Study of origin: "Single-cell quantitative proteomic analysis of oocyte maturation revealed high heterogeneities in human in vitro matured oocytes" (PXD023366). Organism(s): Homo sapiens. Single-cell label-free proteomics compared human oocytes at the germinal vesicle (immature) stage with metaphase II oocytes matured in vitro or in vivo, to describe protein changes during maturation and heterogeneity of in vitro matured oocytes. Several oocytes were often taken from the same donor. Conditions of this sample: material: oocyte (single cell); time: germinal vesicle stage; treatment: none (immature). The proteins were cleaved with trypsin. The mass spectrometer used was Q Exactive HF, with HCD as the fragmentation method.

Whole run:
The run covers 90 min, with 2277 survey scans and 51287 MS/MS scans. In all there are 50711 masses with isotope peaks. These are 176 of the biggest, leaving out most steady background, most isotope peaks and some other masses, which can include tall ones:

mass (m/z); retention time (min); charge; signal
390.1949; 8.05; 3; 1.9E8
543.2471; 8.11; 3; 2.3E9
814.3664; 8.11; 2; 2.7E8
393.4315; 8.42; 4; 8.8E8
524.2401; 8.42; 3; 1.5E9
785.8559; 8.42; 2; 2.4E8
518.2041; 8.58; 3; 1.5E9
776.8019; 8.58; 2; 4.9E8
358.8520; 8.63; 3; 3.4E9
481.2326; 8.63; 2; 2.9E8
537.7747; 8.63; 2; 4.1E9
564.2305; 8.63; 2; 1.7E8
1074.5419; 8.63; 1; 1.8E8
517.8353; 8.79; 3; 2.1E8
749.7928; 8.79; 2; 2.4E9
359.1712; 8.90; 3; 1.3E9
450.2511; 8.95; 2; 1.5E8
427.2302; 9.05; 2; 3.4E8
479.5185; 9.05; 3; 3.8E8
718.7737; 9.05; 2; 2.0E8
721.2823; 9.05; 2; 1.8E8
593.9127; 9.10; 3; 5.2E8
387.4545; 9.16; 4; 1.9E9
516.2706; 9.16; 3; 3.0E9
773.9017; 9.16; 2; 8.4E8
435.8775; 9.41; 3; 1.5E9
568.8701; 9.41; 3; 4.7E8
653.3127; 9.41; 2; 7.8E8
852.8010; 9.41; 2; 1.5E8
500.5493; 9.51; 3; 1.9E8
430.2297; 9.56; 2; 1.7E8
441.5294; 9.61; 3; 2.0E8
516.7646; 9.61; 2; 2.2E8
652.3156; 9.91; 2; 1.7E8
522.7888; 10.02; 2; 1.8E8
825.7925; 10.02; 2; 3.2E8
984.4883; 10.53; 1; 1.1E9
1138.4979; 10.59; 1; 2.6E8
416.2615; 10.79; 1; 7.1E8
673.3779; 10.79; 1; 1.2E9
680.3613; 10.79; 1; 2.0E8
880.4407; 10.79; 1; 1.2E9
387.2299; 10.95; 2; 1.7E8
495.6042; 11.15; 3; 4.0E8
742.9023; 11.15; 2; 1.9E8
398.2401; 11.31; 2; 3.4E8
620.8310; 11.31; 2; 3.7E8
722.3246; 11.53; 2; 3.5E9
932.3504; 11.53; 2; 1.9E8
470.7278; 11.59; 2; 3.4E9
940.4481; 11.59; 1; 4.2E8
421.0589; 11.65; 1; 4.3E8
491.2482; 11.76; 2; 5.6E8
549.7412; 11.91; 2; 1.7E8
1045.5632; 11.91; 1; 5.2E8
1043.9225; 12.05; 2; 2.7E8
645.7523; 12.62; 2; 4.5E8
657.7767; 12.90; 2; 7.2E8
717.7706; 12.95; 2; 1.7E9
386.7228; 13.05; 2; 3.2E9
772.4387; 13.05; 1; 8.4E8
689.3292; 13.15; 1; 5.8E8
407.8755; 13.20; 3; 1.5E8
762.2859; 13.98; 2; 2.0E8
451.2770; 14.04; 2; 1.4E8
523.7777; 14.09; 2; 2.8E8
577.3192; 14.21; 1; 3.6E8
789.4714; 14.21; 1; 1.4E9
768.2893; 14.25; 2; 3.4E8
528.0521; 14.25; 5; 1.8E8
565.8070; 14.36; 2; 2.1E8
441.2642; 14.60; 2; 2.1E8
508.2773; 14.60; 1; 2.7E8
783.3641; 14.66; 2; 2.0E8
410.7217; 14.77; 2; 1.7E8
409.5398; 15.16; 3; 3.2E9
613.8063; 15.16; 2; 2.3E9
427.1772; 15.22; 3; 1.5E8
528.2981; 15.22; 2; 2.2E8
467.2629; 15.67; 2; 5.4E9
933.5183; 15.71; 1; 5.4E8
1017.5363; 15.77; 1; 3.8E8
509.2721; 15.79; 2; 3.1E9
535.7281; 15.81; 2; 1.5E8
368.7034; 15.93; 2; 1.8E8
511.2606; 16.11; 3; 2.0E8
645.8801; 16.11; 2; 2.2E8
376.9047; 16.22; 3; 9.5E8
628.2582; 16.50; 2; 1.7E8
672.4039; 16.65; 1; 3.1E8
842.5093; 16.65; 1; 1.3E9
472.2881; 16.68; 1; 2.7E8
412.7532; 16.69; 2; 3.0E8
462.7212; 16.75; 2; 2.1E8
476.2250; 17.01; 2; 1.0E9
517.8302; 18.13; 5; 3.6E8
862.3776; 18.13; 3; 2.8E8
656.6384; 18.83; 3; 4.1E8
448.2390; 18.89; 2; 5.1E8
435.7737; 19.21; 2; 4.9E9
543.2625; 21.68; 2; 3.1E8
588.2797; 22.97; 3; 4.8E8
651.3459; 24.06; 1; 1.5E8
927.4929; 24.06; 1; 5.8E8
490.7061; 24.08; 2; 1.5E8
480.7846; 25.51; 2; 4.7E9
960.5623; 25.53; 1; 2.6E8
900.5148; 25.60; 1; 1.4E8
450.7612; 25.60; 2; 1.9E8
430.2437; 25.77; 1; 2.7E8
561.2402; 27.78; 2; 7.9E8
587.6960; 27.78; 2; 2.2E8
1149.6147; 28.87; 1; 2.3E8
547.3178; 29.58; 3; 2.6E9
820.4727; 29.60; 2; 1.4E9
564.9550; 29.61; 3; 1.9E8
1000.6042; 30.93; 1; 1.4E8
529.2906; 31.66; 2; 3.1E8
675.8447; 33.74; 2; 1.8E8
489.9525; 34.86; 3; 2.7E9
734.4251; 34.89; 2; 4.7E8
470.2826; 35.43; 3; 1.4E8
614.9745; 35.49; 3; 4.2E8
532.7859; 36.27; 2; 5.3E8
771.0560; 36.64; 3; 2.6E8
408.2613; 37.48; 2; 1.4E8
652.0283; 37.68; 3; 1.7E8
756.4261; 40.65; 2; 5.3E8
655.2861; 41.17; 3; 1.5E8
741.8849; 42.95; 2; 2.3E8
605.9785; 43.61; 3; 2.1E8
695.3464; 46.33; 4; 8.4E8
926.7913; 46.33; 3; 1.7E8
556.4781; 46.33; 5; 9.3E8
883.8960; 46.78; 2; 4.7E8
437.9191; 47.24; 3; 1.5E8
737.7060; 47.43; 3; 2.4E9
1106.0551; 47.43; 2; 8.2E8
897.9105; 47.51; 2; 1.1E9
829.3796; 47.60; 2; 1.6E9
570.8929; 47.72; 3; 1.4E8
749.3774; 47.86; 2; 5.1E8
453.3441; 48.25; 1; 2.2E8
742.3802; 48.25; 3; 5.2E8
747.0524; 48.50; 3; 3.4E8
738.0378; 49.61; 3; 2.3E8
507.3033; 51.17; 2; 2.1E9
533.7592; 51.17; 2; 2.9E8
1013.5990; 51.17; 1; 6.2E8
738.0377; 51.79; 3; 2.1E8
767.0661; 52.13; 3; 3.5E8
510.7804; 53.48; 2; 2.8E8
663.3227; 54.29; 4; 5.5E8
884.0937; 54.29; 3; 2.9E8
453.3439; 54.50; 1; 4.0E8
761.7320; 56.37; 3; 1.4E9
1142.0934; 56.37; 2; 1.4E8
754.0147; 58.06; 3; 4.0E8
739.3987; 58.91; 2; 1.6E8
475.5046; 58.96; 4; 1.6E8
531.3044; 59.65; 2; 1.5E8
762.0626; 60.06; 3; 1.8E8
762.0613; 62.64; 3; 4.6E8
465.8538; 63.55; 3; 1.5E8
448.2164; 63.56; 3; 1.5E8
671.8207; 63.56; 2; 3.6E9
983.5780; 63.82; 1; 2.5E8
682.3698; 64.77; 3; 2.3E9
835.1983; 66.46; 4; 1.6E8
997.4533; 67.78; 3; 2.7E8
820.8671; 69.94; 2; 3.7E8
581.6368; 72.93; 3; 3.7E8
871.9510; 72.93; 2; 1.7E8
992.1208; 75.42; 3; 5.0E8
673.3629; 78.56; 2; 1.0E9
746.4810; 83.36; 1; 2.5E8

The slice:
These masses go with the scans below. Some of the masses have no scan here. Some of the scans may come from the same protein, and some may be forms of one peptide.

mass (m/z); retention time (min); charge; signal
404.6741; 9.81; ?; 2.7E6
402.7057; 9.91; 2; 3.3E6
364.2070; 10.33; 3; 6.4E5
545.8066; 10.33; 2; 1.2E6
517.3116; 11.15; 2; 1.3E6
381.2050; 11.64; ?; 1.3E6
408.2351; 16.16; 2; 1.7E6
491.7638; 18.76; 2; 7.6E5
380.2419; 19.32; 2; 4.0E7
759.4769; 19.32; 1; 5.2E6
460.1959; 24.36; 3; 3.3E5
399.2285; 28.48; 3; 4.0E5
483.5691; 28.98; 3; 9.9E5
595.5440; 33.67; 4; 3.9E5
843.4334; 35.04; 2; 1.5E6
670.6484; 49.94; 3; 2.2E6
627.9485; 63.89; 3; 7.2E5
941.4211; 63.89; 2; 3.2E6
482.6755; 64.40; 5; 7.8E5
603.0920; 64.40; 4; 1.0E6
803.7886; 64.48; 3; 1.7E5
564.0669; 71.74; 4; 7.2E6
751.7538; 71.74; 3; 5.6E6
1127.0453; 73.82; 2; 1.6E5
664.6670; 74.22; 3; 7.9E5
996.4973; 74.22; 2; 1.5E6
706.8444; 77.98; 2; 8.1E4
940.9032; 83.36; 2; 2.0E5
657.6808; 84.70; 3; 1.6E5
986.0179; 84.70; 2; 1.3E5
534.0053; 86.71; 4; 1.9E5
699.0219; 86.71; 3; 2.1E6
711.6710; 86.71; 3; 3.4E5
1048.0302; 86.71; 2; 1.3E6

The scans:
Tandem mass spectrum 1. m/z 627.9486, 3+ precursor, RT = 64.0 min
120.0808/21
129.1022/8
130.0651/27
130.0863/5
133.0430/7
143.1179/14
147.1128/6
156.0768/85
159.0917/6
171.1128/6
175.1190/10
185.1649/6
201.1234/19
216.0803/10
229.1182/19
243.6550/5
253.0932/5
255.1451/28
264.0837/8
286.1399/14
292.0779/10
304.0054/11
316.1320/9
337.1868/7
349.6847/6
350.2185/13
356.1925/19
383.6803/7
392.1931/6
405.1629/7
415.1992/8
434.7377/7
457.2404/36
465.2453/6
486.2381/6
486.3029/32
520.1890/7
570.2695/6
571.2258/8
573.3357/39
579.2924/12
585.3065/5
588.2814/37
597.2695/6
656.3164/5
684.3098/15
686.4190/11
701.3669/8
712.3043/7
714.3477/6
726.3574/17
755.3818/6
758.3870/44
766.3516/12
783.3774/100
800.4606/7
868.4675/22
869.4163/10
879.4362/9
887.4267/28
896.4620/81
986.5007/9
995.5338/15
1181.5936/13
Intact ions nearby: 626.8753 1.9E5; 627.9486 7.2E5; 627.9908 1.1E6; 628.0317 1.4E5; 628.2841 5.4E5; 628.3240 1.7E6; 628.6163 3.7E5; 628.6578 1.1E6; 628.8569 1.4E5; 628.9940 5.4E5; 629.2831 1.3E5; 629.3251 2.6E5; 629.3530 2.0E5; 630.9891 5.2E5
Hits:
1. C[Carbamidomethyl]MLDWTDC[Carbamidomethyl]NLSPTLR | 0.90
Protein: NACHT, LRR and PYD domains-containing protein 7 (NLRP7, Q8WX94)
Matched peaks: 133.0430 -> a1, 159.0917 -> immonium W, 175.1190 -> y1, 243.6550 -> y4^2+, 264.0837 -> a2, 292.0779 -> b2, 405.1629 -> b3, 486.3029 -> y4, 520.1890 -> b4, 573.3357 -> y5, 686.4190 -> y6, 800.4606 -> y7

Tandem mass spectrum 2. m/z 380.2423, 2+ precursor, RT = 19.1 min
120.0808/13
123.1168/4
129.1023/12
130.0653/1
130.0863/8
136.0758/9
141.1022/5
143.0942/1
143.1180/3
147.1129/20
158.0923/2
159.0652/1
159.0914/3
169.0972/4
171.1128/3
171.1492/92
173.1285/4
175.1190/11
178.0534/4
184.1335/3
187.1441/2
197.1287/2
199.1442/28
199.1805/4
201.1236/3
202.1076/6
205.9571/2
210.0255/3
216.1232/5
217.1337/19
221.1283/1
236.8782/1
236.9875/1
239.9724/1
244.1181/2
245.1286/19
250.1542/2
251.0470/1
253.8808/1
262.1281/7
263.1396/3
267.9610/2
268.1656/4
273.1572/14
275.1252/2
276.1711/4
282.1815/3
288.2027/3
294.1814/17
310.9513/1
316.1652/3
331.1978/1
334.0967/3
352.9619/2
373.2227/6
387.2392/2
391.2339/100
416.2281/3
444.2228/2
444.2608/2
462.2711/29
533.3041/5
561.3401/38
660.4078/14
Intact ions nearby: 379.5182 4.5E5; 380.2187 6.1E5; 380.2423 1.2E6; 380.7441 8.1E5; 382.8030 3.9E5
Hits:
1. VVVAPFK | 0.99
Protein: NACHT, LRR and PYD domains-containing protein 7 (NLRP7, Q8WX94)
Matched peaks: 120.0808 -> immonium F, 129.1023 -> y1-H2O, 130.0863 -> y1-NH3, 141.1022 -> internal-AP-CO, 143.1180 -> internal-VA-CO, 147.1129 -> y1, 169.0972 -> internal-AP, 171.1128 -> internal-VA, 171.1492 -> a2, 199.1442 -> b2, 217.1337 -> internal-PF-CO, 245.1286 -> internal-PF, 268.1656 -> internal-VAP, 276.1711 -> y2-H2O, 294.1814 -> y2, 316.1652 -> internal-APF, 373.2227 -> y3-H2O, 391.2339 -> y3, 444.2608 -> y4-H2O, 462.2711 -> y4, 561.3401 -> y5, 660.4078 -> y6

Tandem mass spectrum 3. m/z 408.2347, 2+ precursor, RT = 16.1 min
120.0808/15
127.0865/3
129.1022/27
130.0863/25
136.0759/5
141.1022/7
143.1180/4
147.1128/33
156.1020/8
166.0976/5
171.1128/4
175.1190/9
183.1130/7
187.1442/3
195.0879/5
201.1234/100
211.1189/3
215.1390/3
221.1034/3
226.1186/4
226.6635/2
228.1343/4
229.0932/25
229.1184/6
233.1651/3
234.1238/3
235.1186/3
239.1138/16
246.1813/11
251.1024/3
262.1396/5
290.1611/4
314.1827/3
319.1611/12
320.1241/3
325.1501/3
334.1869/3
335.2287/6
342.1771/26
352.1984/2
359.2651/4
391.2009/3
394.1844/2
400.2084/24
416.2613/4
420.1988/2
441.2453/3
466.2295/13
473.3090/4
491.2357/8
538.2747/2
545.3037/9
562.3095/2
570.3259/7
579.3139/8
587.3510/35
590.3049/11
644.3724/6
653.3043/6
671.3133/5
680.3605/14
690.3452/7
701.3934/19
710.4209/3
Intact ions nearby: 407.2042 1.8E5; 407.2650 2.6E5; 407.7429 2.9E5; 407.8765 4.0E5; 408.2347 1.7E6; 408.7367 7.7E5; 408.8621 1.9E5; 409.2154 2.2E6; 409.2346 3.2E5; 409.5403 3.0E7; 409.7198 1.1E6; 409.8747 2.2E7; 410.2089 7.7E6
Hits:
1. DINNIVK | 0.95
Protein: COP9 signalosome complex subunit 7b (COPS7B, Q9H9Q2) (or a close relative)
Matched peaks: 129.1022 -> y1-H2O, 130.0863 -> y1-NH3, 147.1128 -> y1, 201.1234 -> a2, 229.1184 -> b2, 246.1813 -> y2, 325.1501 -> b3-H2O, 342.1771 -> internal-INN, 359.2651 -> y3, 441.2453 -> internal-NNIV, 473.3090 -> y4, 570.3259 -> y5-NH3, 587.3510 -> y5

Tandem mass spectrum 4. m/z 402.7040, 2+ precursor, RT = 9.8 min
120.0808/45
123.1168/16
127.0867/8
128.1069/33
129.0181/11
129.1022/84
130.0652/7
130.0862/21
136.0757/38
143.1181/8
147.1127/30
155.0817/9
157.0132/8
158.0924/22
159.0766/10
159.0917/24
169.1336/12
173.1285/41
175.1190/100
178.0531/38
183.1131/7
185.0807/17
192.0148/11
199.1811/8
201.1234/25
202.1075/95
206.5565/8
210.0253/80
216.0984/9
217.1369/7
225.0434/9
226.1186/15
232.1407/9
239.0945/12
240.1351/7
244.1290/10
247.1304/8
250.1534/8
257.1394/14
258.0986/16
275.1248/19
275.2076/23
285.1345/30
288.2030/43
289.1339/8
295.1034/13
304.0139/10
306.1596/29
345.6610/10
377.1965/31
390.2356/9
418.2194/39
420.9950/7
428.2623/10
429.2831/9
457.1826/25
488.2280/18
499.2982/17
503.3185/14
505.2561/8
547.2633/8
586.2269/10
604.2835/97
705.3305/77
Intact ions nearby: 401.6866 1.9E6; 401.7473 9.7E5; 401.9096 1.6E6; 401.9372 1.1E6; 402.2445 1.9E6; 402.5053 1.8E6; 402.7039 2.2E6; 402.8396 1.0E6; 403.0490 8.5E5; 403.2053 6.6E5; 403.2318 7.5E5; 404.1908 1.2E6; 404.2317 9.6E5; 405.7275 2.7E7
Hits:
1. VTGEWGR | 0.99
Protein: Peroxiredoxin-5, mitochondrial (PRDX5, P30044)
Matched peaks: 158.0924 -> y1-NH3, 159.0917 -> immonium W, 173.1285 -> a2, 175.1190 -> y1, 183.1131 -> b2-H2O, 201.1234 -> b2, 232.1407 -> y2, 240.1351 -> b3-H2O, 418.2194 -> y3, 547.2633 -> y4, 604.2835 -> y5, 705.3305 -> y6

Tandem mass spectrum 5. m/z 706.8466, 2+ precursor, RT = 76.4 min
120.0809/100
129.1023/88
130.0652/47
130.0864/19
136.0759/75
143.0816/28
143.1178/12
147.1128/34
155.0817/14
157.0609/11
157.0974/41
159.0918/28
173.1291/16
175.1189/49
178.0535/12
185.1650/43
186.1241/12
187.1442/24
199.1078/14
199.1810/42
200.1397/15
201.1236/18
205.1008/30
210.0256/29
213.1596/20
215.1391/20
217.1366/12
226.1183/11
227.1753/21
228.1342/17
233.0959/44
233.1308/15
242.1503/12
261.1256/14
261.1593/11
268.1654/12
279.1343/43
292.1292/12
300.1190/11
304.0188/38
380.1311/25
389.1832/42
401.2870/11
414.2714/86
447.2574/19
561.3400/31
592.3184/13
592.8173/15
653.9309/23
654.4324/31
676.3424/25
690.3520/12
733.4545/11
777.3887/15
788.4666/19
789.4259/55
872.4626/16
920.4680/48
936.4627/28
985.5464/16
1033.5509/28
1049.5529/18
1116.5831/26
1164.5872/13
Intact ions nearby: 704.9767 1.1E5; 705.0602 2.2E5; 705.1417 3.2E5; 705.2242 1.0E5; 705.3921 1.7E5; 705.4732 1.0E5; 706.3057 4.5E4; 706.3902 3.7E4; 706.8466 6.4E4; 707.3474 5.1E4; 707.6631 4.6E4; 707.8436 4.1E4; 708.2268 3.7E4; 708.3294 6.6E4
Hits:
1. TMM[Oxidation]LMLC[Carbamidomethyl]DLLR | 0.95
Protein: NACHT, LRR and PYD domains-containing protein 7 (NLRP7, Q8WX94)
Matched peaks: 175.1189 -> y1, 205.1008 -> a2, 233.0959 -> b2, 380.1311 -> b3, 401.2870 -> y3, 676.3424 -> y5, 789.4259 -> y6, 920.4680 -> y7, 1033.5509 -> y8, 1116.5831 -> y9-CH4SO

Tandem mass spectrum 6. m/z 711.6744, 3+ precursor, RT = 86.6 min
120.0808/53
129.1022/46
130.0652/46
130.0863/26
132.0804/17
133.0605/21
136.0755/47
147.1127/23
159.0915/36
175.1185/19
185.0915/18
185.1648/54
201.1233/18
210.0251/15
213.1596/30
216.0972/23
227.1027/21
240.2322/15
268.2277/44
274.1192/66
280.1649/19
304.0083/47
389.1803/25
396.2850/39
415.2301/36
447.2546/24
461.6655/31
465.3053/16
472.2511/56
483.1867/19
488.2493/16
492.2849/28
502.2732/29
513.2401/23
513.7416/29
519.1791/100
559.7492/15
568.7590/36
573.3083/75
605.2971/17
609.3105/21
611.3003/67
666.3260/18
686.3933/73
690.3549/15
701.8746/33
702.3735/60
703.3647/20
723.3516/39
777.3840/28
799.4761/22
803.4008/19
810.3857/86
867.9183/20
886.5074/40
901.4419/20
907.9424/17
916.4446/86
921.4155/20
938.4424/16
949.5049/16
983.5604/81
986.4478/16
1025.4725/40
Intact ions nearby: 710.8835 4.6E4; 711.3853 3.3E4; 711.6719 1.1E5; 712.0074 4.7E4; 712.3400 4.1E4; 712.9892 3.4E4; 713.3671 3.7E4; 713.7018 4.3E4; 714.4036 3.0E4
Hits:
1. DWPELQDDIPSILAQAQR plus a potassium ion in place of a proton (+37.956 Da), site not determined | 0.90
Protein: NACHT, LRR and PYD domains-containing protein 7 (NLRP7, Q8WX94)
Matched peaks: 159.0915 -> immonium W, 175.1185 -> y1, 274.1192 -> a2, 492.2849 -> y9^2+, 502.2732 -> y4, 573.3083 -> y5, 611.3003 -> y16^3+, 686.3933 -> y6, 799.4761 -> y7, 803.4008 -> y14^2+, 867.9183 -> y15^2+, 886.5074 -> y8, 907.9424 -> y16-NH3^2+, 916.4446 -> y16^2+, 983.5604 -> y9

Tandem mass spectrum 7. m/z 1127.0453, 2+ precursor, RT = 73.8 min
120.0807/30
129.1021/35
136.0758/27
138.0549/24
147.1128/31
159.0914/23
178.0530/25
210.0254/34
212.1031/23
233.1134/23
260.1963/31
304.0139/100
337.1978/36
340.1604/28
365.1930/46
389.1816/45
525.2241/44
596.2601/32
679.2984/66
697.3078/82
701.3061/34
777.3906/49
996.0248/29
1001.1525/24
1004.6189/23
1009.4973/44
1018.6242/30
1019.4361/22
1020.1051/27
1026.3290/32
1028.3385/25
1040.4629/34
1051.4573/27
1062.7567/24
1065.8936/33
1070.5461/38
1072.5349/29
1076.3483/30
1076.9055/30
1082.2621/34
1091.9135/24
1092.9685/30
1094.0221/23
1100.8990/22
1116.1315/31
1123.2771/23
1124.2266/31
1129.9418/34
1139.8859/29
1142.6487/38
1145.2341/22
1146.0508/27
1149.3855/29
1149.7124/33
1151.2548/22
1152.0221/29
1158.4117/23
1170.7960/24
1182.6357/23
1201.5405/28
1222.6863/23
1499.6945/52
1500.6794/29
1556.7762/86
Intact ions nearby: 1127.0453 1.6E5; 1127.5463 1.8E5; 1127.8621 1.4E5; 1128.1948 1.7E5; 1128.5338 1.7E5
Hits:
1. LGGHC[Carbamidomethyl]ATPEQWAEFFYVLK | 0.90
Protein: NACHT, LRR and PYD domains-containing protein 7 (NLRP7, Q8WX94)
Matched peaks: 120.0807 -> immonium F, 129.1021 -> y1-H2O, 136.0758 -> immonium Y, 147.1128 -> y1, 159.0914 -> immonium W, 260.1963 -> y2, 337.1978 -> a4, 365.1930 -> b4, 525.2241 -> b5, 596.2601 -> b6, 679.2984 -> b7-H2O, 697.3078 -> b7, 1051.4573 -> b10, 1556.7762 -> y12

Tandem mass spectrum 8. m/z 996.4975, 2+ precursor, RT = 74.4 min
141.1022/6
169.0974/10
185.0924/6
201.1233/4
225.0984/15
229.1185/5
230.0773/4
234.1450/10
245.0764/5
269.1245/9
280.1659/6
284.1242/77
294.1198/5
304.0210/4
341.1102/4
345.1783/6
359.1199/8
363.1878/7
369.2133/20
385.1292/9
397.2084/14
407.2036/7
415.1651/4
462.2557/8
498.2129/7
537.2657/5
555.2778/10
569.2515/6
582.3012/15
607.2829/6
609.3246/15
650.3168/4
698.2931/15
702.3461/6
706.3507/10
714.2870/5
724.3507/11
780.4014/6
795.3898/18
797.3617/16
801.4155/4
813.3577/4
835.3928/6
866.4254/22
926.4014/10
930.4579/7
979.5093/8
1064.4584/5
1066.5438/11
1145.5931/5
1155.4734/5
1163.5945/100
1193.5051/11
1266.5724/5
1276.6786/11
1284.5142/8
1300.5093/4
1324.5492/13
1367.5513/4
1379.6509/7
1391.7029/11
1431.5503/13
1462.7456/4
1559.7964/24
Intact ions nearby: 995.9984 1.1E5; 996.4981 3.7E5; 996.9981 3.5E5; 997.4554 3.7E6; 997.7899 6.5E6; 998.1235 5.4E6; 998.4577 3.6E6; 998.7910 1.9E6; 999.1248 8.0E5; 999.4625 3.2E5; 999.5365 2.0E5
Hits:
1. NATVNILEEMNLTELC[Carbamidomethyl]K | 0.60
2. other | 0.40
Protein: NACHT, LRR and PYD domains-containing protein 7 (NLRP7, Q8WX94), if the peptide is right
Matched peaks: 269.1245 -> b3-H2O, 650.3168 -> y5, 795.3898 -> y13-NH3^2+, 930.4579 -> y16-H2O^2+, 1266.5724 -> y10, 1379.6509 -> y11
Looks chimeric with: SHC[Carbamidomethyl]IAEVENDEM[Oxidation]PADLPSLAADFVESK (3+, m/z 997.46): 225.0984 -> b2, 234.1450 -> y2, 363.1878 -> y3, 385.1292 -> b3, 462.2557 -> y4, 498.2129 -> b4, 569.2515 -> b5, 609.3246 -> y5, 698.2931 -> b6, 724.3507 -> y6, 797.3617 -> b7, 866.4254 -> y8, 926.4014 -> b8, 979.5093 -> y9, 1066.5438 -> y10, 1155.4734 -> b10, 1163.5945 -> y11, 1276.6786 -> y12, 1284.5142 -> b11, 1391.7029 -> y13, 1431.5503 -> b12, 1462.7456 -> y14, 1559.7964 -> y15

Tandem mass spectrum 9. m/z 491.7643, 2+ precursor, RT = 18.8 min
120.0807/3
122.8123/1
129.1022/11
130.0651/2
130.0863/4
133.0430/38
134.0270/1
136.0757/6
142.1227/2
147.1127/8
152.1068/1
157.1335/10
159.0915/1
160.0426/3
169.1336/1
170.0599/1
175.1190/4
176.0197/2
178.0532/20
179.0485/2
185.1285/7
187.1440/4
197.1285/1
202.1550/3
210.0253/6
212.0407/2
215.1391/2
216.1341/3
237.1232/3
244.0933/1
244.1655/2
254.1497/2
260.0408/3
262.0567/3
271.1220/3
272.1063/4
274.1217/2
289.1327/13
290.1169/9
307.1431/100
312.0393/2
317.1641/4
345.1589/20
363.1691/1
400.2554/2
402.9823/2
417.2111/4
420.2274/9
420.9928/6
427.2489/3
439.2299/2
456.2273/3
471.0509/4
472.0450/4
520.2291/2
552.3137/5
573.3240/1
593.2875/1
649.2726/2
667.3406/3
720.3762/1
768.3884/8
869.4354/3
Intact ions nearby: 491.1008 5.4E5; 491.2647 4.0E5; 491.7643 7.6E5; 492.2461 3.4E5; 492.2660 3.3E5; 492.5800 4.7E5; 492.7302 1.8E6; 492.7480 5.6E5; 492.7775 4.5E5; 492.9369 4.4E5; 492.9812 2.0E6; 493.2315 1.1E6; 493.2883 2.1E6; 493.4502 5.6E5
Hits:
1. LTTDLTYR | 0.90
Protein: Transmembrane protein 126A (TMEM126A, Q9H061)
Matched peaks: 136.0757 -> immonium Y, 175.1190 -> y1, 187.1440 -> a2, 197.1285 -> b2-H2O, 215.1391 -> b2, 439.2299 -> y3, 552.3137 -> y4, 667.3406 -> y5, 768.3884 -> y6, 869.4354 -> y7

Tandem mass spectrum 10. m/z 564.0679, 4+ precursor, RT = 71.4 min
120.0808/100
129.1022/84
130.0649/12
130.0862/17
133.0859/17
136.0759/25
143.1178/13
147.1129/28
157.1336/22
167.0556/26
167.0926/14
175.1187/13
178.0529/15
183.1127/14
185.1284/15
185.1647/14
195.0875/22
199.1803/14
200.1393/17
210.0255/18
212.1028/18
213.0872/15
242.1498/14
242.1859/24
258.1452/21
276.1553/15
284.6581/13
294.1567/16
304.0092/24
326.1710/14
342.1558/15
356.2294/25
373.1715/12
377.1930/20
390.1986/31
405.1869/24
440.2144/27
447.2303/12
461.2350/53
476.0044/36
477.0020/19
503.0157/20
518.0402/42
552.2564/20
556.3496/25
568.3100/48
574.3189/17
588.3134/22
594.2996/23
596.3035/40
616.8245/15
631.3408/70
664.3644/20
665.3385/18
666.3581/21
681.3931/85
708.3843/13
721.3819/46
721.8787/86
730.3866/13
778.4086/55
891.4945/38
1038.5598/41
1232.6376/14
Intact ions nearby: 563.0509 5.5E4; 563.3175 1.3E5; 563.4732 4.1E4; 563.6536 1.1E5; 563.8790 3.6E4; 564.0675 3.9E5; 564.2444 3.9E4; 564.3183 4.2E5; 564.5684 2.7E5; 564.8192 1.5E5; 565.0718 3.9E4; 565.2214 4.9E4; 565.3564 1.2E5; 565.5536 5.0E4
Hits:
1. LKNPDLIQVGHFLFGLANEK | 0.99
Protein: NACHT, LRR and PYD domains-containing protein 7 (NLRP7, Q8WX94)
Matched peaks: 120.0808 -> immonium F, 129.1022 -> y1-H2O, 130.0862 -> y1-NH3, 147.1129 -> y1, 157.1336 -> internal-LA-CO, 167.0926 -> internal-GH-CO, 185.1284 -> internal-LA, 195.0875 -> internal-GH, 212.1028 -> internal-NP, 213.0872 -> internal-PD, 242.1498 -> internal-IQ, 242.1859 -> b2, 258.1452 -> y2-H2O, 276.1553 -> y2, 284.6581 -> b5^2+, 294.1567 -> internal-VGH, 326.1710 -> internal-PDL, 342.1558 -> internal-GHF, 356.2294 -> b3, 373.1715 -> y3-NH3, 390.1986 -> y3, 440.2144 -> internal-NPDL, 461.2350 -> y4, 568.3100 -> b5, 574.3189 -> y5, 588.3134 -> y10^2+, 616.8245 -> y11^2+, 631.3408 -> y6, 664.3644 -> b6-NH3, 666.3581 -> y12^2+, 681.3931 -> b6, 721.3819 -> y13-H2O^2+, 721.8787 -> y13-NH3^2+, 730.3866 -> y13^2+, 778.4086 -> y7, 891.4945 -> y8, 1038.5598 -> y9, 1232.6376 -> y11

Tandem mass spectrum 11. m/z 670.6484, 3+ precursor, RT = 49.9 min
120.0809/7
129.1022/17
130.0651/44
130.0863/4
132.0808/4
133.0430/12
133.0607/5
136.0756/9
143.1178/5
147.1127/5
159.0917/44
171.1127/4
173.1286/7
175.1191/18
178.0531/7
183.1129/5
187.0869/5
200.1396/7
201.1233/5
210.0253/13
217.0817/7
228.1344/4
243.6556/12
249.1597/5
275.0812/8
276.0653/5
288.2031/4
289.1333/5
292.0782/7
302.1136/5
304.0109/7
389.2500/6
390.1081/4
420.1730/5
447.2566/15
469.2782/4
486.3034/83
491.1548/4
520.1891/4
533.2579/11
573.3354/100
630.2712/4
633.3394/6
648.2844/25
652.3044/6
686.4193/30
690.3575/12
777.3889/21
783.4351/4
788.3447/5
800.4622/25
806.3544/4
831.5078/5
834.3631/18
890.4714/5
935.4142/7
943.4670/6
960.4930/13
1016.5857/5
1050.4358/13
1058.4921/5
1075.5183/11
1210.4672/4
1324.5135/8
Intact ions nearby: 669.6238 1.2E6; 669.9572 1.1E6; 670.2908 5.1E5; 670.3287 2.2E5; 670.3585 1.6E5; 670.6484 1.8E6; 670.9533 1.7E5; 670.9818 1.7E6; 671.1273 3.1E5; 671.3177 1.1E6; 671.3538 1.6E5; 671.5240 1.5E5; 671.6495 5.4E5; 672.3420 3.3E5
Relative to scan 1, the neutral mass is about 128.10 Da heavier. Recurring here: that scan's y1, y4, y4^2+, y5, y6 and y7. Moved by the same mass: scan 1's b2 to 420.1730 (b3 here), b3 to 533.2579 (b4 here), b4 to 648.2844 (b5 here).
Hits:
1. KC[Carbamidomethyl]MLDWTDC[Carbamidomethyl]NLSPTLR | 0.99
Protein: NACHT, LRR and PYD domains-containing protein 7 (NLRP7, Q8WX94)
Matched peaks: 133.0430 -> immonium C(cam), 159.0917 -> immonium W, 173.1286 -> internal-LS-CO, 175.1191 -> y1, 183.1129 -> internal-LS-H2O, 200.1396 -> internal-NL-CO, 201.1233 -> internal-LS, 217.0817 -> internal-TD, 228.1344 -> internal-NL, 243.6556 -> y4^2+, 275.0812 -> internal-C[Carbamidomethyl]N, 276.0653 -> internal-DC[Carbamidomethyl], 288.2031 -> y2, 289.1333 -> b2, 292.0782 -> internal-C[Carbamidomethyl]M, 302.1136 -> internal-DW, 389.2500 -> y3, 390.1081 -> internal-DC[Carbamidomethyl]N, 420.1730 -> b3, 469.2782 -> y4-NH3, 486.3034 -> y4, 491.1548 -> internal-TDC[Carbamidomethyl]N, 520.1891 -> internal-C[Carbamidomethyl]MLD, 533.2579 -> b4, 573.3354 -> y5, 630.2712 -> b5-H2O, 648.2844 -> b5, 686.4193 -> y6, 783.4351 -> y7-NH3, 800.4622 -> y7, 834.3631 -> b6, 935.4142 -> b7, 943.4670 -> y8-NH3, 960.4930 -> y8, 1050.4358 -> b8, 1058.4921 -> y9-NH3, 1075.5183 -> y9, 1210.4672 -> b9, 1324.5135 -> b10

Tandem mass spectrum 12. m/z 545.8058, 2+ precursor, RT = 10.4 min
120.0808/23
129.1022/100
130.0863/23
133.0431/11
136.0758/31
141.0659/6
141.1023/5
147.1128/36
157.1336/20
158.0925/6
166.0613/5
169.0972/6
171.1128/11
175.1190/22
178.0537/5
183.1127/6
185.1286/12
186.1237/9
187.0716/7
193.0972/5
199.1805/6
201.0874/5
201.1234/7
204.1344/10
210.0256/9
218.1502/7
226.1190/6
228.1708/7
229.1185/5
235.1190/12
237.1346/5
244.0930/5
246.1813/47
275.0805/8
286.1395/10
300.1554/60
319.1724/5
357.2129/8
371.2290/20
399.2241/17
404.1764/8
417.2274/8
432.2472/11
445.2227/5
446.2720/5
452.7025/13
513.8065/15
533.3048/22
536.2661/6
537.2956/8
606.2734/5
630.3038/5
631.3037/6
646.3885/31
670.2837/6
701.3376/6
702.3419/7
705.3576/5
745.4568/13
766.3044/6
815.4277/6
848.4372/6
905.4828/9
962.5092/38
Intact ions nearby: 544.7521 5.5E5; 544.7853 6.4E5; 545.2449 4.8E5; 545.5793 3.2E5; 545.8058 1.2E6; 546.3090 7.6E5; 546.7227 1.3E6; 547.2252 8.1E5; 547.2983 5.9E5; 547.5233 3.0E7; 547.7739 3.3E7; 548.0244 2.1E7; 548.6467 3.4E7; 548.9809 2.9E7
Hits:
1. KGC[Carbamidomethyl]VITISGR | 0.99
Protein: Cytosolic acyl coenzyme A thioester hydrolase (ACOT7, O00154)
Matched peaks: 133.0431 -> immonium C(cam), 158.0925 -> y1-NH3, 169.0972 -> b2-NH3, 175.1190 -> y1, 186.1237 -> b2, 319.1724 -> y3, 417.2274 -> a4, 445.2227 -> b4, 533.3048 -> y5, 537.2956 -> prec-NH3^2+, 646.3885 -> y6, 745.4568 -> y7, 905.4828 -> y8, 962.5092 -> y9

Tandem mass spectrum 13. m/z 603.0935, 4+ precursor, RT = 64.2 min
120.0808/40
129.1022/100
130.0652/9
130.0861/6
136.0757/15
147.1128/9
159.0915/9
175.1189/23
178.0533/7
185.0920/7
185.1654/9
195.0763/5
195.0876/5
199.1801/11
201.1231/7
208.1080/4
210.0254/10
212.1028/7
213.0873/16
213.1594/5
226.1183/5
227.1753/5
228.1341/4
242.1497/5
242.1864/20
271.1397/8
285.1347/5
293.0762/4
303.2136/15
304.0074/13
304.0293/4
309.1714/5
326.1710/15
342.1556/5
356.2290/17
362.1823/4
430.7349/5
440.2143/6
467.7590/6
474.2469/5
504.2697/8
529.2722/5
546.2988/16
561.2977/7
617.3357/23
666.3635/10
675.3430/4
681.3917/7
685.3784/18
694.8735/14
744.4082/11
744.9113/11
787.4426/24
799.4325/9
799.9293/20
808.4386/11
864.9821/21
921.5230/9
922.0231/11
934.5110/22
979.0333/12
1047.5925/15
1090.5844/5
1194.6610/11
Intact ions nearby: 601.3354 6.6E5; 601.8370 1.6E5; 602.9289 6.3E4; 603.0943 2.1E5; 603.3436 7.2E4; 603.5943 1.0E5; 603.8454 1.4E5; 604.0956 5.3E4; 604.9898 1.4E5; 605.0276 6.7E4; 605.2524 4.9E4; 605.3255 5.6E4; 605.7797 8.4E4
Compared with scan 10, this peptide measures about 156.10 Da heavier. The peaks in common include that scan's b2, b3 and b6. Shifted by that mass: that scan's y1 to 303.2136 (y2 here), y3 to 546.2988 (y4 here), y4 to 617.3357 (y5 here), y6 to 787.4426 (y7 here), y7 to 934.5110 (y8 here).
Hits:
1. LKNPDLIQVGHFLFGLANEKR | 0.99
Protein: NACHT, LRR and PYD domains-containing protein 7 (NLRP7, Q8WX94)
Matched peaks: 120.0808 -> immonium F, 175.1189 -> y1, 185.0920 -> internal-PD-CO, 195.0876 -> internal-GH, 199.1801 -> internal-LI-CO, 212.1028 -> internal-NP, 213.0873 -> internal-PD, 227.1753 -> internal-LI, 228.1341 -> internal-QV, 242.1497 -> internal-IQ, 242.1864 -> b2, 285.1347 -> internal-HF, 303.2136 -> y2, 309.1714 -> y5^2+, 326.1710 -> internal-PDL, 342.1556 -> internal-GHF, 356.2290 -> b3, 440.2143 -> internal-NPDL, 467.7590 -> y8^2+, 529.2722 -> y4-NH3, 546.2988 -> y4, 617.3357 -> y5, 666.3635 -> y11^2+, 681.3917 -> b6, 685.3784 -> y18^3+, 694.8735 -> y12^2+, 744.4082 -> y13^2+, 744.9113 -> y13^2+ isotope, 787.4426 -> y7, 799.4325 -> y14-H2O^2+, 799.9293 -> y14-NH3^2+, 808.4386 -> y14^2+, 864.9821 -> y15^2+, 921.5230 -> y16^2+, 922.0231 -> y16^2+ isotope, 934.5110 -> y8, 979.0333 -> y17^2+, 1047.5925 -> y9, 1194.6610 -> y10

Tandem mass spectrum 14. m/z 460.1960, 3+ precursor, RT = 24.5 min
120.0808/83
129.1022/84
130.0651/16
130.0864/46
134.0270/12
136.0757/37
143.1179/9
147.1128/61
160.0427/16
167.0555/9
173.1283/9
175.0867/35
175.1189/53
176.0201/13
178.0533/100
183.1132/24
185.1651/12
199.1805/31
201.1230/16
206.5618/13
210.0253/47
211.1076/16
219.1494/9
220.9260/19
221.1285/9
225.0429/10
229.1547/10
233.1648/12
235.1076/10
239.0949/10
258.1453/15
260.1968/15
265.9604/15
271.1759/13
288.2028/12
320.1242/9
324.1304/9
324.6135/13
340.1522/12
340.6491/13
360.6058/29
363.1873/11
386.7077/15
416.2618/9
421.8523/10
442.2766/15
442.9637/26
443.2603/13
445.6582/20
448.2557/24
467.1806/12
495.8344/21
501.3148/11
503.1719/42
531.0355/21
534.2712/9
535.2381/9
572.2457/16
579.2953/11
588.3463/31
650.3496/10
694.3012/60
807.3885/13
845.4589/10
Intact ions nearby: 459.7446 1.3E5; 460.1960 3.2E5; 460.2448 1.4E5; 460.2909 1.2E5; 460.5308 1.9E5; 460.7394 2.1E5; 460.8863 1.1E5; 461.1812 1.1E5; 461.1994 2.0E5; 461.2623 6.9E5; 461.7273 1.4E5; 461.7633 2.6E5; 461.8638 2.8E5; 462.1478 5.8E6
Hits:
1. DGHAWDIGDVQK with a calcium ion in place of two protons (+37.947 Da) (unlocalised) | 0.40
2. other | 0.60
Protein: NACHT, LRR and PYD domains-containing protein 7 (NLRP7, Q8WX94), if the peptide is right
Matched peaks: 129.1022 -> y1-H2O, 130.0864 -> y1-NH3, 147.1128 -> y1, 258.1453 -> y2-NH3, 360.6058 -> b6^2+, 421.8523 -> y11^3+, 445.6582 -> b8^2+, 503.1719 -> b9^2+, 535.2381 -> y9^2+

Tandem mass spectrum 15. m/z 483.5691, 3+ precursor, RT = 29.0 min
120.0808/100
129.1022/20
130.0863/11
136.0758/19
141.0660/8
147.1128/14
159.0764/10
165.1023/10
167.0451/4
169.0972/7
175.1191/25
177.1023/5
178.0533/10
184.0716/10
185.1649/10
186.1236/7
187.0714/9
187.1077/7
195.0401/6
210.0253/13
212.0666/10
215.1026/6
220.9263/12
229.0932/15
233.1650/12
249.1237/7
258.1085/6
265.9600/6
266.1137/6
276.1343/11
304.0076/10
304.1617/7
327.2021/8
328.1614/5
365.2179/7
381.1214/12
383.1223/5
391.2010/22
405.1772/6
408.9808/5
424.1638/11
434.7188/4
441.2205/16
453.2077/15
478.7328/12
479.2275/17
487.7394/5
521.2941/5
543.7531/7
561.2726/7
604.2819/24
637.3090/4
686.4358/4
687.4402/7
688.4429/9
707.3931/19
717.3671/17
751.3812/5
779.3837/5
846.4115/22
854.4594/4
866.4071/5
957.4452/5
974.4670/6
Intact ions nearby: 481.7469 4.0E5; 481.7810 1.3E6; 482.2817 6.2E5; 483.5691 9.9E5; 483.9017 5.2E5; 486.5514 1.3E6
Hits:
1. NNVFQEIYHER | 0.99
Protein: Serine/threonine-protein kinase 31 (STK31, Q9BXU1)
Matched peaks: 120.0808 -> immonium F, 136.0758 -> immonium Y, 175.1191 -> y1, 212.0666 -> b2-NH3, 229.0932 -> b2, 258.1085 -> internal-QE, 276.1343 -> internal-FQ, 304.1617 -> y2, 328.1614 -> b3, 405.1772 -> internal-FQE, 441.2205 -> y3, 478.7328 -> y7-H2O^2+, 479.2275 -> y7-NH3^2+, 487.7394 -> y7^2+, 561.2726 -> y8^2+, 604.2819 -> y4, 717.3671 -> y5, 846.4115 -> y6, 957.4452 -> y7-NH3, 974.4670 -> y7

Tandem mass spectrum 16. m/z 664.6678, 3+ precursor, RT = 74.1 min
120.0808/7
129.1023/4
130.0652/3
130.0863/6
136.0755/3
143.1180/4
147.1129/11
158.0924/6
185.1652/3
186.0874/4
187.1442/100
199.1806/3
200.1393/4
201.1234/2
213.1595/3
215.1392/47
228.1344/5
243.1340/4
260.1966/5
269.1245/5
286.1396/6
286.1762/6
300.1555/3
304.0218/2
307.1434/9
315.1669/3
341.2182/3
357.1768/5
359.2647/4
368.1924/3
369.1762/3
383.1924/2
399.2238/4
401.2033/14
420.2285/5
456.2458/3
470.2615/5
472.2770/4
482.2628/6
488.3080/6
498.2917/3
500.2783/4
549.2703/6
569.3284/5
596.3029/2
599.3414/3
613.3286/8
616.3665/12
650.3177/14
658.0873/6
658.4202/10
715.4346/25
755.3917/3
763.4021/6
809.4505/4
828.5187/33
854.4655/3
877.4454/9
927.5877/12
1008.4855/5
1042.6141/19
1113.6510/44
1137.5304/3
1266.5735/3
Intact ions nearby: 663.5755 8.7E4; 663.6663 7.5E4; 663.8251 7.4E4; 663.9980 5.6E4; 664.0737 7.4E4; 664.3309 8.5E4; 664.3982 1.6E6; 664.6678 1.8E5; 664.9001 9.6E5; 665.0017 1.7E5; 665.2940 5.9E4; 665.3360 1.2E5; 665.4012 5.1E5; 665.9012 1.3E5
Hits:
1. NATVNILEEMNLTELC[Carbamidomethyl]K | 0.99
Protein: NACHT, LRR and PYD domains-containing protein 7 (NLRP7, Q8WX94)
Matched peaks: 129.1023 -> y1-H2O, 130.0863 -> y1-NH3, 147.1129 -> y1, 158.0924 -> a2, 186.0874 -> b2, 269.1245 -> b3-H2O, 307.1434 -> y2, 368.1924 -> b4-H2O, 369.1762 -> b4-NH3, 420.2285 -> y3, 549.2703 -> y4, 596.3029 -> b6-NH3, 613.3286 -> b6, 650.3177 -> y5, 763.4021 -> y6, 877.4454 -> y7, 1008.4855 -> y8, 1137.5304 -> y9, 1266.5735 -> y10

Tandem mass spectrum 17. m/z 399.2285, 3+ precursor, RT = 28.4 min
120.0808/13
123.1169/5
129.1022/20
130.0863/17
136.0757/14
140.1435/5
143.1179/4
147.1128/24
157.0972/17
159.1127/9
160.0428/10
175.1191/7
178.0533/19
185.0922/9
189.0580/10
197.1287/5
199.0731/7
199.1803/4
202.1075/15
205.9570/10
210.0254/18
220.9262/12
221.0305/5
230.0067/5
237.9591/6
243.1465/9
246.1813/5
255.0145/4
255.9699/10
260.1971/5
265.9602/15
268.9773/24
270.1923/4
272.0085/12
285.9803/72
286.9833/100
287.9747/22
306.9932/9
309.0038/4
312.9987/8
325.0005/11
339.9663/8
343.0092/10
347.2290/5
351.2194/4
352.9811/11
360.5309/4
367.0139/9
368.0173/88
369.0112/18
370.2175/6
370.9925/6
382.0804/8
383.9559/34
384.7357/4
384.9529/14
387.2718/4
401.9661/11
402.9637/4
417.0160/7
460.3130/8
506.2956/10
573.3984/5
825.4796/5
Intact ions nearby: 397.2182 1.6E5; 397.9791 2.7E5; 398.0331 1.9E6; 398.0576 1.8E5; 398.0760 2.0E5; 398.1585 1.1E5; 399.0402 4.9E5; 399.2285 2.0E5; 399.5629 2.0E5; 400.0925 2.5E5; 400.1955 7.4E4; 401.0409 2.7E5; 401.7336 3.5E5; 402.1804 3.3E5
Hits:
1. SPSVDHLLSIK | 0.90
Protein: Serine/threonine-protein kinase 31 (STK31, Q9BXU1)
Matched peaks: 129.1022 -> y1-H2O, 130.0863 -> y1-NH3, 147.1128 -> y1, 157.0972 -> a2, 185.0922 -> b2, 260.1971 -> y2, 347.2290 -> y3, 370.2175 -> y10^3+, 460.3130 -> y4, 506.2956 -> y9^2+, 573.3984 -> y5, 825.4796 -> y7

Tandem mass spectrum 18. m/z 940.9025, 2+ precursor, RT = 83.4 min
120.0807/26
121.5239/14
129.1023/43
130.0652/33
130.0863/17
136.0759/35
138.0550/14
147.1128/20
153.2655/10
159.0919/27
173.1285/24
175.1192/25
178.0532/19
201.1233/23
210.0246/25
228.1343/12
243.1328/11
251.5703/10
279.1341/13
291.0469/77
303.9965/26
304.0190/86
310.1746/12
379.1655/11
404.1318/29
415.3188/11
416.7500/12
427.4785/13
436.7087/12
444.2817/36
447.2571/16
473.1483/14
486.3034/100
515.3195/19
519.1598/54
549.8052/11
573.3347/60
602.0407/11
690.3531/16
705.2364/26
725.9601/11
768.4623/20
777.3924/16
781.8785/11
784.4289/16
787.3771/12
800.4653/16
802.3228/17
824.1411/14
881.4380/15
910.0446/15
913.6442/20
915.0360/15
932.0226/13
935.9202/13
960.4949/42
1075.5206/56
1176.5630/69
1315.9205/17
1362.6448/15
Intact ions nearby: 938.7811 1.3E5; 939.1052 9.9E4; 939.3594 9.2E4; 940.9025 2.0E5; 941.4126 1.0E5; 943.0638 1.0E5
Compared with scan 1, this peptide measures about 1.03 Da lighter. The peaks in common include that scan's y1, y4, y5 and y7. Moved by the same mass: scan 1's b2 to 291.0469, b3 to 404.1318, b4 to 519.1598.
Hits:
1. C[Pyro-carbamidomethyl]M[Oxidation]LDWTDC[Carbamidomethyl]NLSPTLR | 0.90
Protein: NACHT, LRR and PYD domains-containing protein 7 (NLRP7, Q8WX94)
Matched peaks: 159.0919 -> immonium W, 173.1285 -> internal-LS-CO, 175.1192 -> y1, 201.1233 -> internal-LS, 228.1343 -> internal-NL, 291.0469 -> b2, 404.1318 -> b3, 486.3034 -> y4, 519.1598 -> b4, 573.3347 -> y5, 705.2364 -> b5, 787.3771 -> y13-NH3^2+, 800.4653 -> y7, 960.4949 -> y8, 1075.5206 -> y9, 1176.5630 -> y10, 1362.6448 -> y11

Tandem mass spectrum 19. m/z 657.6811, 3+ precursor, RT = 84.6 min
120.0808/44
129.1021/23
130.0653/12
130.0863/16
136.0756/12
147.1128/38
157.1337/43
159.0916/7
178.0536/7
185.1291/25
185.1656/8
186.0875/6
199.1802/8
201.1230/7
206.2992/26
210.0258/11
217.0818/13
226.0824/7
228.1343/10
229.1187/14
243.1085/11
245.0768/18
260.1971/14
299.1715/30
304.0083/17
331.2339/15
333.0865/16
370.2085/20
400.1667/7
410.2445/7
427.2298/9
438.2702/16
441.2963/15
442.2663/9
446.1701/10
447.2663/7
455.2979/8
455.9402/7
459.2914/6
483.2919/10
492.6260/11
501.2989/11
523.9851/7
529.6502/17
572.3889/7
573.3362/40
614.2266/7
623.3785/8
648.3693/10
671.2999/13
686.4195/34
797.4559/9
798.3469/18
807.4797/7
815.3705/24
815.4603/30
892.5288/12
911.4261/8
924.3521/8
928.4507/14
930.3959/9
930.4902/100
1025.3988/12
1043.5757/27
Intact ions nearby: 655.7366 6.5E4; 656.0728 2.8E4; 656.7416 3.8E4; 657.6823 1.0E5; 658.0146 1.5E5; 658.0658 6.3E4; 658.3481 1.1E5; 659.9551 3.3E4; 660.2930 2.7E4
Hits:
1. ALNALC[Carbamidomethyl]DGLIDELNQALK | 0.99
Protein: Enoyl-CoA hydratase, mitochondrial (ECHS1, P30084)
Matched peaks: 129.1021 -> y1-H2O, 130.0863 -> y1-NH3, 147.1128 -> y1, 157.1337 -> a2, 185.1291 -> b2, 186.0875 -> internal-NA, 201.1230 -> internal-ID-CO, 217.0818 -> internal-DE-CO, 228.1343 -> internal-LN, 229.1187 -> internal-ID, 243.1085 -> internal-NQ, 245.0768 -> internal-DE, 260.1971 -> y2, 299.1715 -> b3, 331.2339 -> y3, 333.0865 -> internal-C[Carbamidomethyl]DG, 370.2085 -> b4, 427.2298 -> internal-LNQA, 442.2663 -> y4-NH3, 446.1701 -> internal-LC[Carbamidomethyl]DG, 455.2979 -> a5, 459.2914 -> y4, 483.2919 -> b5, 573.3362 -> y5, 686.4195 -> y6, 797.4559 -> y7-H2O, 798.3469 -> b8-NH3, 815.3705 -> b8, 815.4603 -> y7, 911.4261 -> b9-NH3, 928.4507 -> b9, 930.4902 -> y8, 1043.5757 -> y9

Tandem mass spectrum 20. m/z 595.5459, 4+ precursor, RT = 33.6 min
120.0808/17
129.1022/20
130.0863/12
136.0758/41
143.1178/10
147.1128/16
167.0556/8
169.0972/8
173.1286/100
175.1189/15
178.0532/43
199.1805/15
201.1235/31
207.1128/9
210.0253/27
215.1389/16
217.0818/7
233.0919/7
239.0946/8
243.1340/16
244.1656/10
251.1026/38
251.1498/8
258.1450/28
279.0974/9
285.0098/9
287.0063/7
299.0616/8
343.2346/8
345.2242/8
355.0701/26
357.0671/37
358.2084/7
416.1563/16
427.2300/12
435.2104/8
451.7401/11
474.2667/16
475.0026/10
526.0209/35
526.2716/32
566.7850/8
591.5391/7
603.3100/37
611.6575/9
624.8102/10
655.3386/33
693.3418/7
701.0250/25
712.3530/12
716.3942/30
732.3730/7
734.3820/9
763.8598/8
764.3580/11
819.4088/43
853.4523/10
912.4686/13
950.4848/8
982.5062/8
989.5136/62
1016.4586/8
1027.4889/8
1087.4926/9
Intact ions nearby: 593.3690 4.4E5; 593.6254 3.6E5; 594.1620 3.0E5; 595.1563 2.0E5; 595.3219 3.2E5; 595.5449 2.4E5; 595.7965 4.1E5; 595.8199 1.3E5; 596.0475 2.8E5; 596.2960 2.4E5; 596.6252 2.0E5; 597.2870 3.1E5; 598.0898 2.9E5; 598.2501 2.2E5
Hits:
1. DYHMERPLLNQEHLEELGR | 0.99
Protein: Solute carrier family 26 member 6 (SLC26A6, Q9BXS9)
Matched peaks: 136.0758 -> immonium Y, 175.1189 -> y1, 251.1026 -> a2, 279.0974 -> b2, 345.2242 -> y3, 416.1563 -> b3, 427.2300 -> y7^2+, 474.2667 -> y4, 526.0209 -> y17^4+, 526.2716 -> y17^4+ isotope, 566.7850 -> y18^4+, 603.3100 -> y5, 611.6575 -> y15^3+, 655.3386 -> y16^3+, 701.0250 -> y17^3+, 716.3942 -> y6, 763.8598 -> b12^2+, 764.3580 -> b12^2+ isotope, 853.4523 -> y7

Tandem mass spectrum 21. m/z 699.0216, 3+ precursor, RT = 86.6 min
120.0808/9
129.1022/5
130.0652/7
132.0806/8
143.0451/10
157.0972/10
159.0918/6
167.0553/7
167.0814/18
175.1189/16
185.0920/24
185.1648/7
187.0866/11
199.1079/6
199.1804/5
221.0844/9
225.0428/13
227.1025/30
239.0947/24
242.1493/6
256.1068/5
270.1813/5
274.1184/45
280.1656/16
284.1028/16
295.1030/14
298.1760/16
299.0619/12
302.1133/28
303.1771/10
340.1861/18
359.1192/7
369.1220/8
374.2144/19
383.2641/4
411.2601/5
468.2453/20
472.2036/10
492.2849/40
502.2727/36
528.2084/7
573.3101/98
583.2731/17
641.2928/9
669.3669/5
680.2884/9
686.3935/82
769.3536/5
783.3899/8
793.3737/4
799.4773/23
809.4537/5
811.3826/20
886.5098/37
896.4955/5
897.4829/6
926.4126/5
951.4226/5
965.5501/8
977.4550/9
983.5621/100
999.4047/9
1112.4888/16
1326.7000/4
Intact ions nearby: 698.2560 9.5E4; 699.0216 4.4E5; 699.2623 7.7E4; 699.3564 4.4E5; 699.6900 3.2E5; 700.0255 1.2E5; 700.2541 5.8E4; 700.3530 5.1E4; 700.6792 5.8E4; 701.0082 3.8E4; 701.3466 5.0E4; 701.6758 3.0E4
Against scan 6, this peptide measures about 37.96 Da lighter. Recurring here: that scan's y1, y4, y5, y6, y7, y8, y9 and y9^2+.
Hits:
1. DWPELQDDIPSILAQAQR | 0.99
Protein: NACHT, LRR and PYD domains-containing protein 7 (NLRP7, Q8WX94)
Matched peaks: 157.0972 -> internal-PS-CO, 159.0918 -> immonium W, 167.0814 -> internal-PS-H2O, 175.1189 -> y1, 185.0920 -> internal-PS, 199.1079 -> internal-PE-CO, 227.1025 -> internal-PE, 242.1493 -> internal-LQ, 274.1184 -> a2, 280.1656 -> internal-IPS-H2O, 284.1028 -> b2-H2O, 298.1760 -> internal-IPS, 302.1133 -> b2, 303.1771 -> y2, 340.1861 -> internal-PEL, 359.1192 -> internal-QDD, 374.2144 -> y3, 411.2601 -> internal-IPSI, 468.2453 -> internal-PELQ, 472.2036 -> internal-LQDD, 492.2849 -> y9^2+, 502.2727 -> y4, 528.2084 -> b4, 573.3101 -> y5, 583.2731 -> internal-PELQD, 641.2928 -> b5, 669.3669 -> y6-NH3, 686.3935 -> y6, 769.3536 -> b6, 799.4773 -> y7, 886.5098 -> y8, 965.5501 -> y9-H2O, 983.5621 -> y9, 999.4047 -> b8, 1112.4888 -> b9, 1326.7000 -> y12

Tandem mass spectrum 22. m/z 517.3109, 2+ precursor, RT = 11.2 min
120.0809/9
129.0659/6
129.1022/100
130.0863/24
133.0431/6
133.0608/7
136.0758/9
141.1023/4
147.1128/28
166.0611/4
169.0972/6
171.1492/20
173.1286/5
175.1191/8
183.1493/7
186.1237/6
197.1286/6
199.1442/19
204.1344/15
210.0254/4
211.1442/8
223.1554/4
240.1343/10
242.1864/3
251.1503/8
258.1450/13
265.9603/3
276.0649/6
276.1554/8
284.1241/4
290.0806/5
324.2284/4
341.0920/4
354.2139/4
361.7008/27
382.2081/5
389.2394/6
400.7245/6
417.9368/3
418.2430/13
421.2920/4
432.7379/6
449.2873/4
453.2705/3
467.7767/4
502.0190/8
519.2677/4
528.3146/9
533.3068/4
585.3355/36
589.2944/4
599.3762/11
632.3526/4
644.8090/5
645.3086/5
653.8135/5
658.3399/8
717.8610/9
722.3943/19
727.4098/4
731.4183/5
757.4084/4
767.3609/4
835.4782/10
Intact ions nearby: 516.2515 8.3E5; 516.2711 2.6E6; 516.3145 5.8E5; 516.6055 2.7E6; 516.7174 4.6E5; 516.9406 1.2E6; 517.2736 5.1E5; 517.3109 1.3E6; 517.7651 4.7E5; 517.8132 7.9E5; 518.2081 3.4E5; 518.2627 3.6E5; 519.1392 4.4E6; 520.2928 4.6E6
Hits:
1. VVLHGPAGVGK | 0.99
Protein: NACHT, LRR and PYD domains-containing protein 7 (NLRP7, Q8WX94)
Matched peaks: 129.1022 -> y1-H2O, 130.0863 -> y1-NH3, 147.1128 -> y1, 171.1492 -> a2, 186.1237 -> y2-H2O, 199.1442 -> b2, 204.1344 -> y2, 361.7008 -> y8^2+, 382.2081 -> internal-PAGVG, 418.2430 -> y9^2+, 421.2920 -> a4, 449.2873 -> b4, 467.7767 -> y10^2+, 528.3146 -> y6, 585.3355 -> y7, 722.3943 -> y8, 731.4183 -> b8, 835.4782 -> y9

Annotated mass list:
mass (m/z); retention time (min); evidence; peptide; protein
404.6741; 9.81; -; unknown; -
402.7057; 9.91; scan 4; VTGEWGR; PRDX5
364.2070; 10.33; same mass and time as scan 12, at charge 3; KGC[Carbamidomethyl]VITISGR; ACOT7
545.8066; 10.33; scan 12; KGC[Carbamidomethyl]VITISGR; ACOT7
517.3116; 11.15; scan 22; VVLHGPAGVGK; NLRP7
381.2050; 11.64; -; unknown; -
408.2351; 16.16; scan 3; DINNIVK; COPS7B (or a close relative)
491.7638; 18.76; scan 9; LTTDLTYR; TMEM126A
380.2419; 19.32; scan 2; VVVAPFK; NLRP7
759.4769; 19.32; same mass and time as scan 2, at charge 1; VVVAPFK; NLRP7
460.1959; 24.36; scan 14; DGHAWDIGDVQK, carrying a calcium ion in place of two protons (+37.947 Da) at an undetermined site (only a guess); NLRP7, if the peptide is right
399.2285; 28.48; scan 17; SPSVDHLLSIK; STK31
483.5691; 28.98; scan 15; NNVFQEIYHER; STK31
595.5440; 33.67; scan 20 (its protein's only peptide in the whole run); DYHMERPLLNQEHLEELGR; SLC26A6 (rests on one peptide)
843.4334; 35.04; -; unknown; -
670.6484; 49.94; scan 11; KC[Carbamidomethyl]MLDWTDC[Carbamidomethyl]NLSPTLR; NLRP7
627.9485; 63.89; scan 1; C[Carbamidomethyl]MLDWTDC[Carbamidomethyl]NLSPTLR; NLRP7
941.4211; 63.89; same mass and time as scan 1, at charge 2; C[Carbamidomethyl]MLDWTDC[Carbamidomethyl]NLSPTLR; NLRP7
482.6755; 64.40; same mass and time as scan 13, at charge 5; LKNPDLIQVGHFLFGLANEKR; NLRP7
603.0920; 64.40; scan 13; LKNPDLIQVGHFLFGLANEKR; NLRP7
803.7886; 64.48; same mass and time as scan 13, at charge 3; LKNPDLIQVGHFLFGLANEKR; NLRP7
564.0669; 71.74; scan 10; LKNPDLIQVGHFLFGLANEK; NLRP7
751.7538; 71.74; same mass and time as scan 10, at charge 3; LKNPDLIQVGHFLFGLANEK; NLRP7
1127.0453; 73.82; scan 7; LGGHC[Carbamidomethyl]ATPEQWAEFFYVLK; NLRP7
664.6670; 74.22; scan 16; NATVNILEEMNLTELC[Carbamidomethyl]K; NLRP7
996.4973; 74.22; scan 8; NATVNILEEMNLTELC[Carbamidomethyl]K (uncertain); NLRP7, if the peptide is right
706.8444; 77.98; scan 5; TMM[Oxidation]LMLC[Carbamidomethyl]DLLR; NLRP7
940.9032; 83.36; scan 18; C[Pyro-carbamidomethyl]M[Oxidation]LDWTDC[Carbamidomethyl]NLSPTLR; NLRP7
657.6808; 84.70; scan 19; ALNALC[Carbamidomethyl]DGLIDELNQALK; ECHS1
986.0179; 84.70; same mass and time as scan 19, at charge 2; ALNALC[Carbamidomethyl]DGLIDELNQALK; ECHS1
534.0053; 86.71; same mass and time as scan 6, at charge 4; DWPELQDDIPSILAQAQR, carrying a potassium ion in place of a proton (+37.956 Da) at an undetermined site; NLRP7
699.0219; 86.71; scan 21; DWPELQDDIPSILAQAQR; NLRP7
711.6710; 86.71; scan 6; DWPELQDDIPSILAQAQR with a potassium ion in place of a proton (+37.956 Da); the site is not settled; NLRP7
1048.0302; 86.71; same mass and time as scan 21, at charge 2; DWPELQDDIPSILAQAQR; NLRP7

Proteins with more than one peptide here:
- Scans 1, 2, 5, 6, 7, 10, 11, 13, 16, 18, 21 and 22: 10 peptides of NACHT, LRR and PYD domains-containing protein 7 (NLRP7, Q8WX94). These scans cover residues 69-85, 174-184, 190-205, 230-247, 510-530, 586-592, 747-757 and 768-786 of its 980 residues. Scans 8 and 14 may belong here too.
- Scans 15 and 17: 2 peptides of Serine/threonine-protein kinase 31 (STK31, Q9BXU1). These scans cover residues 623-633 and 676-686 of its 1019 residues.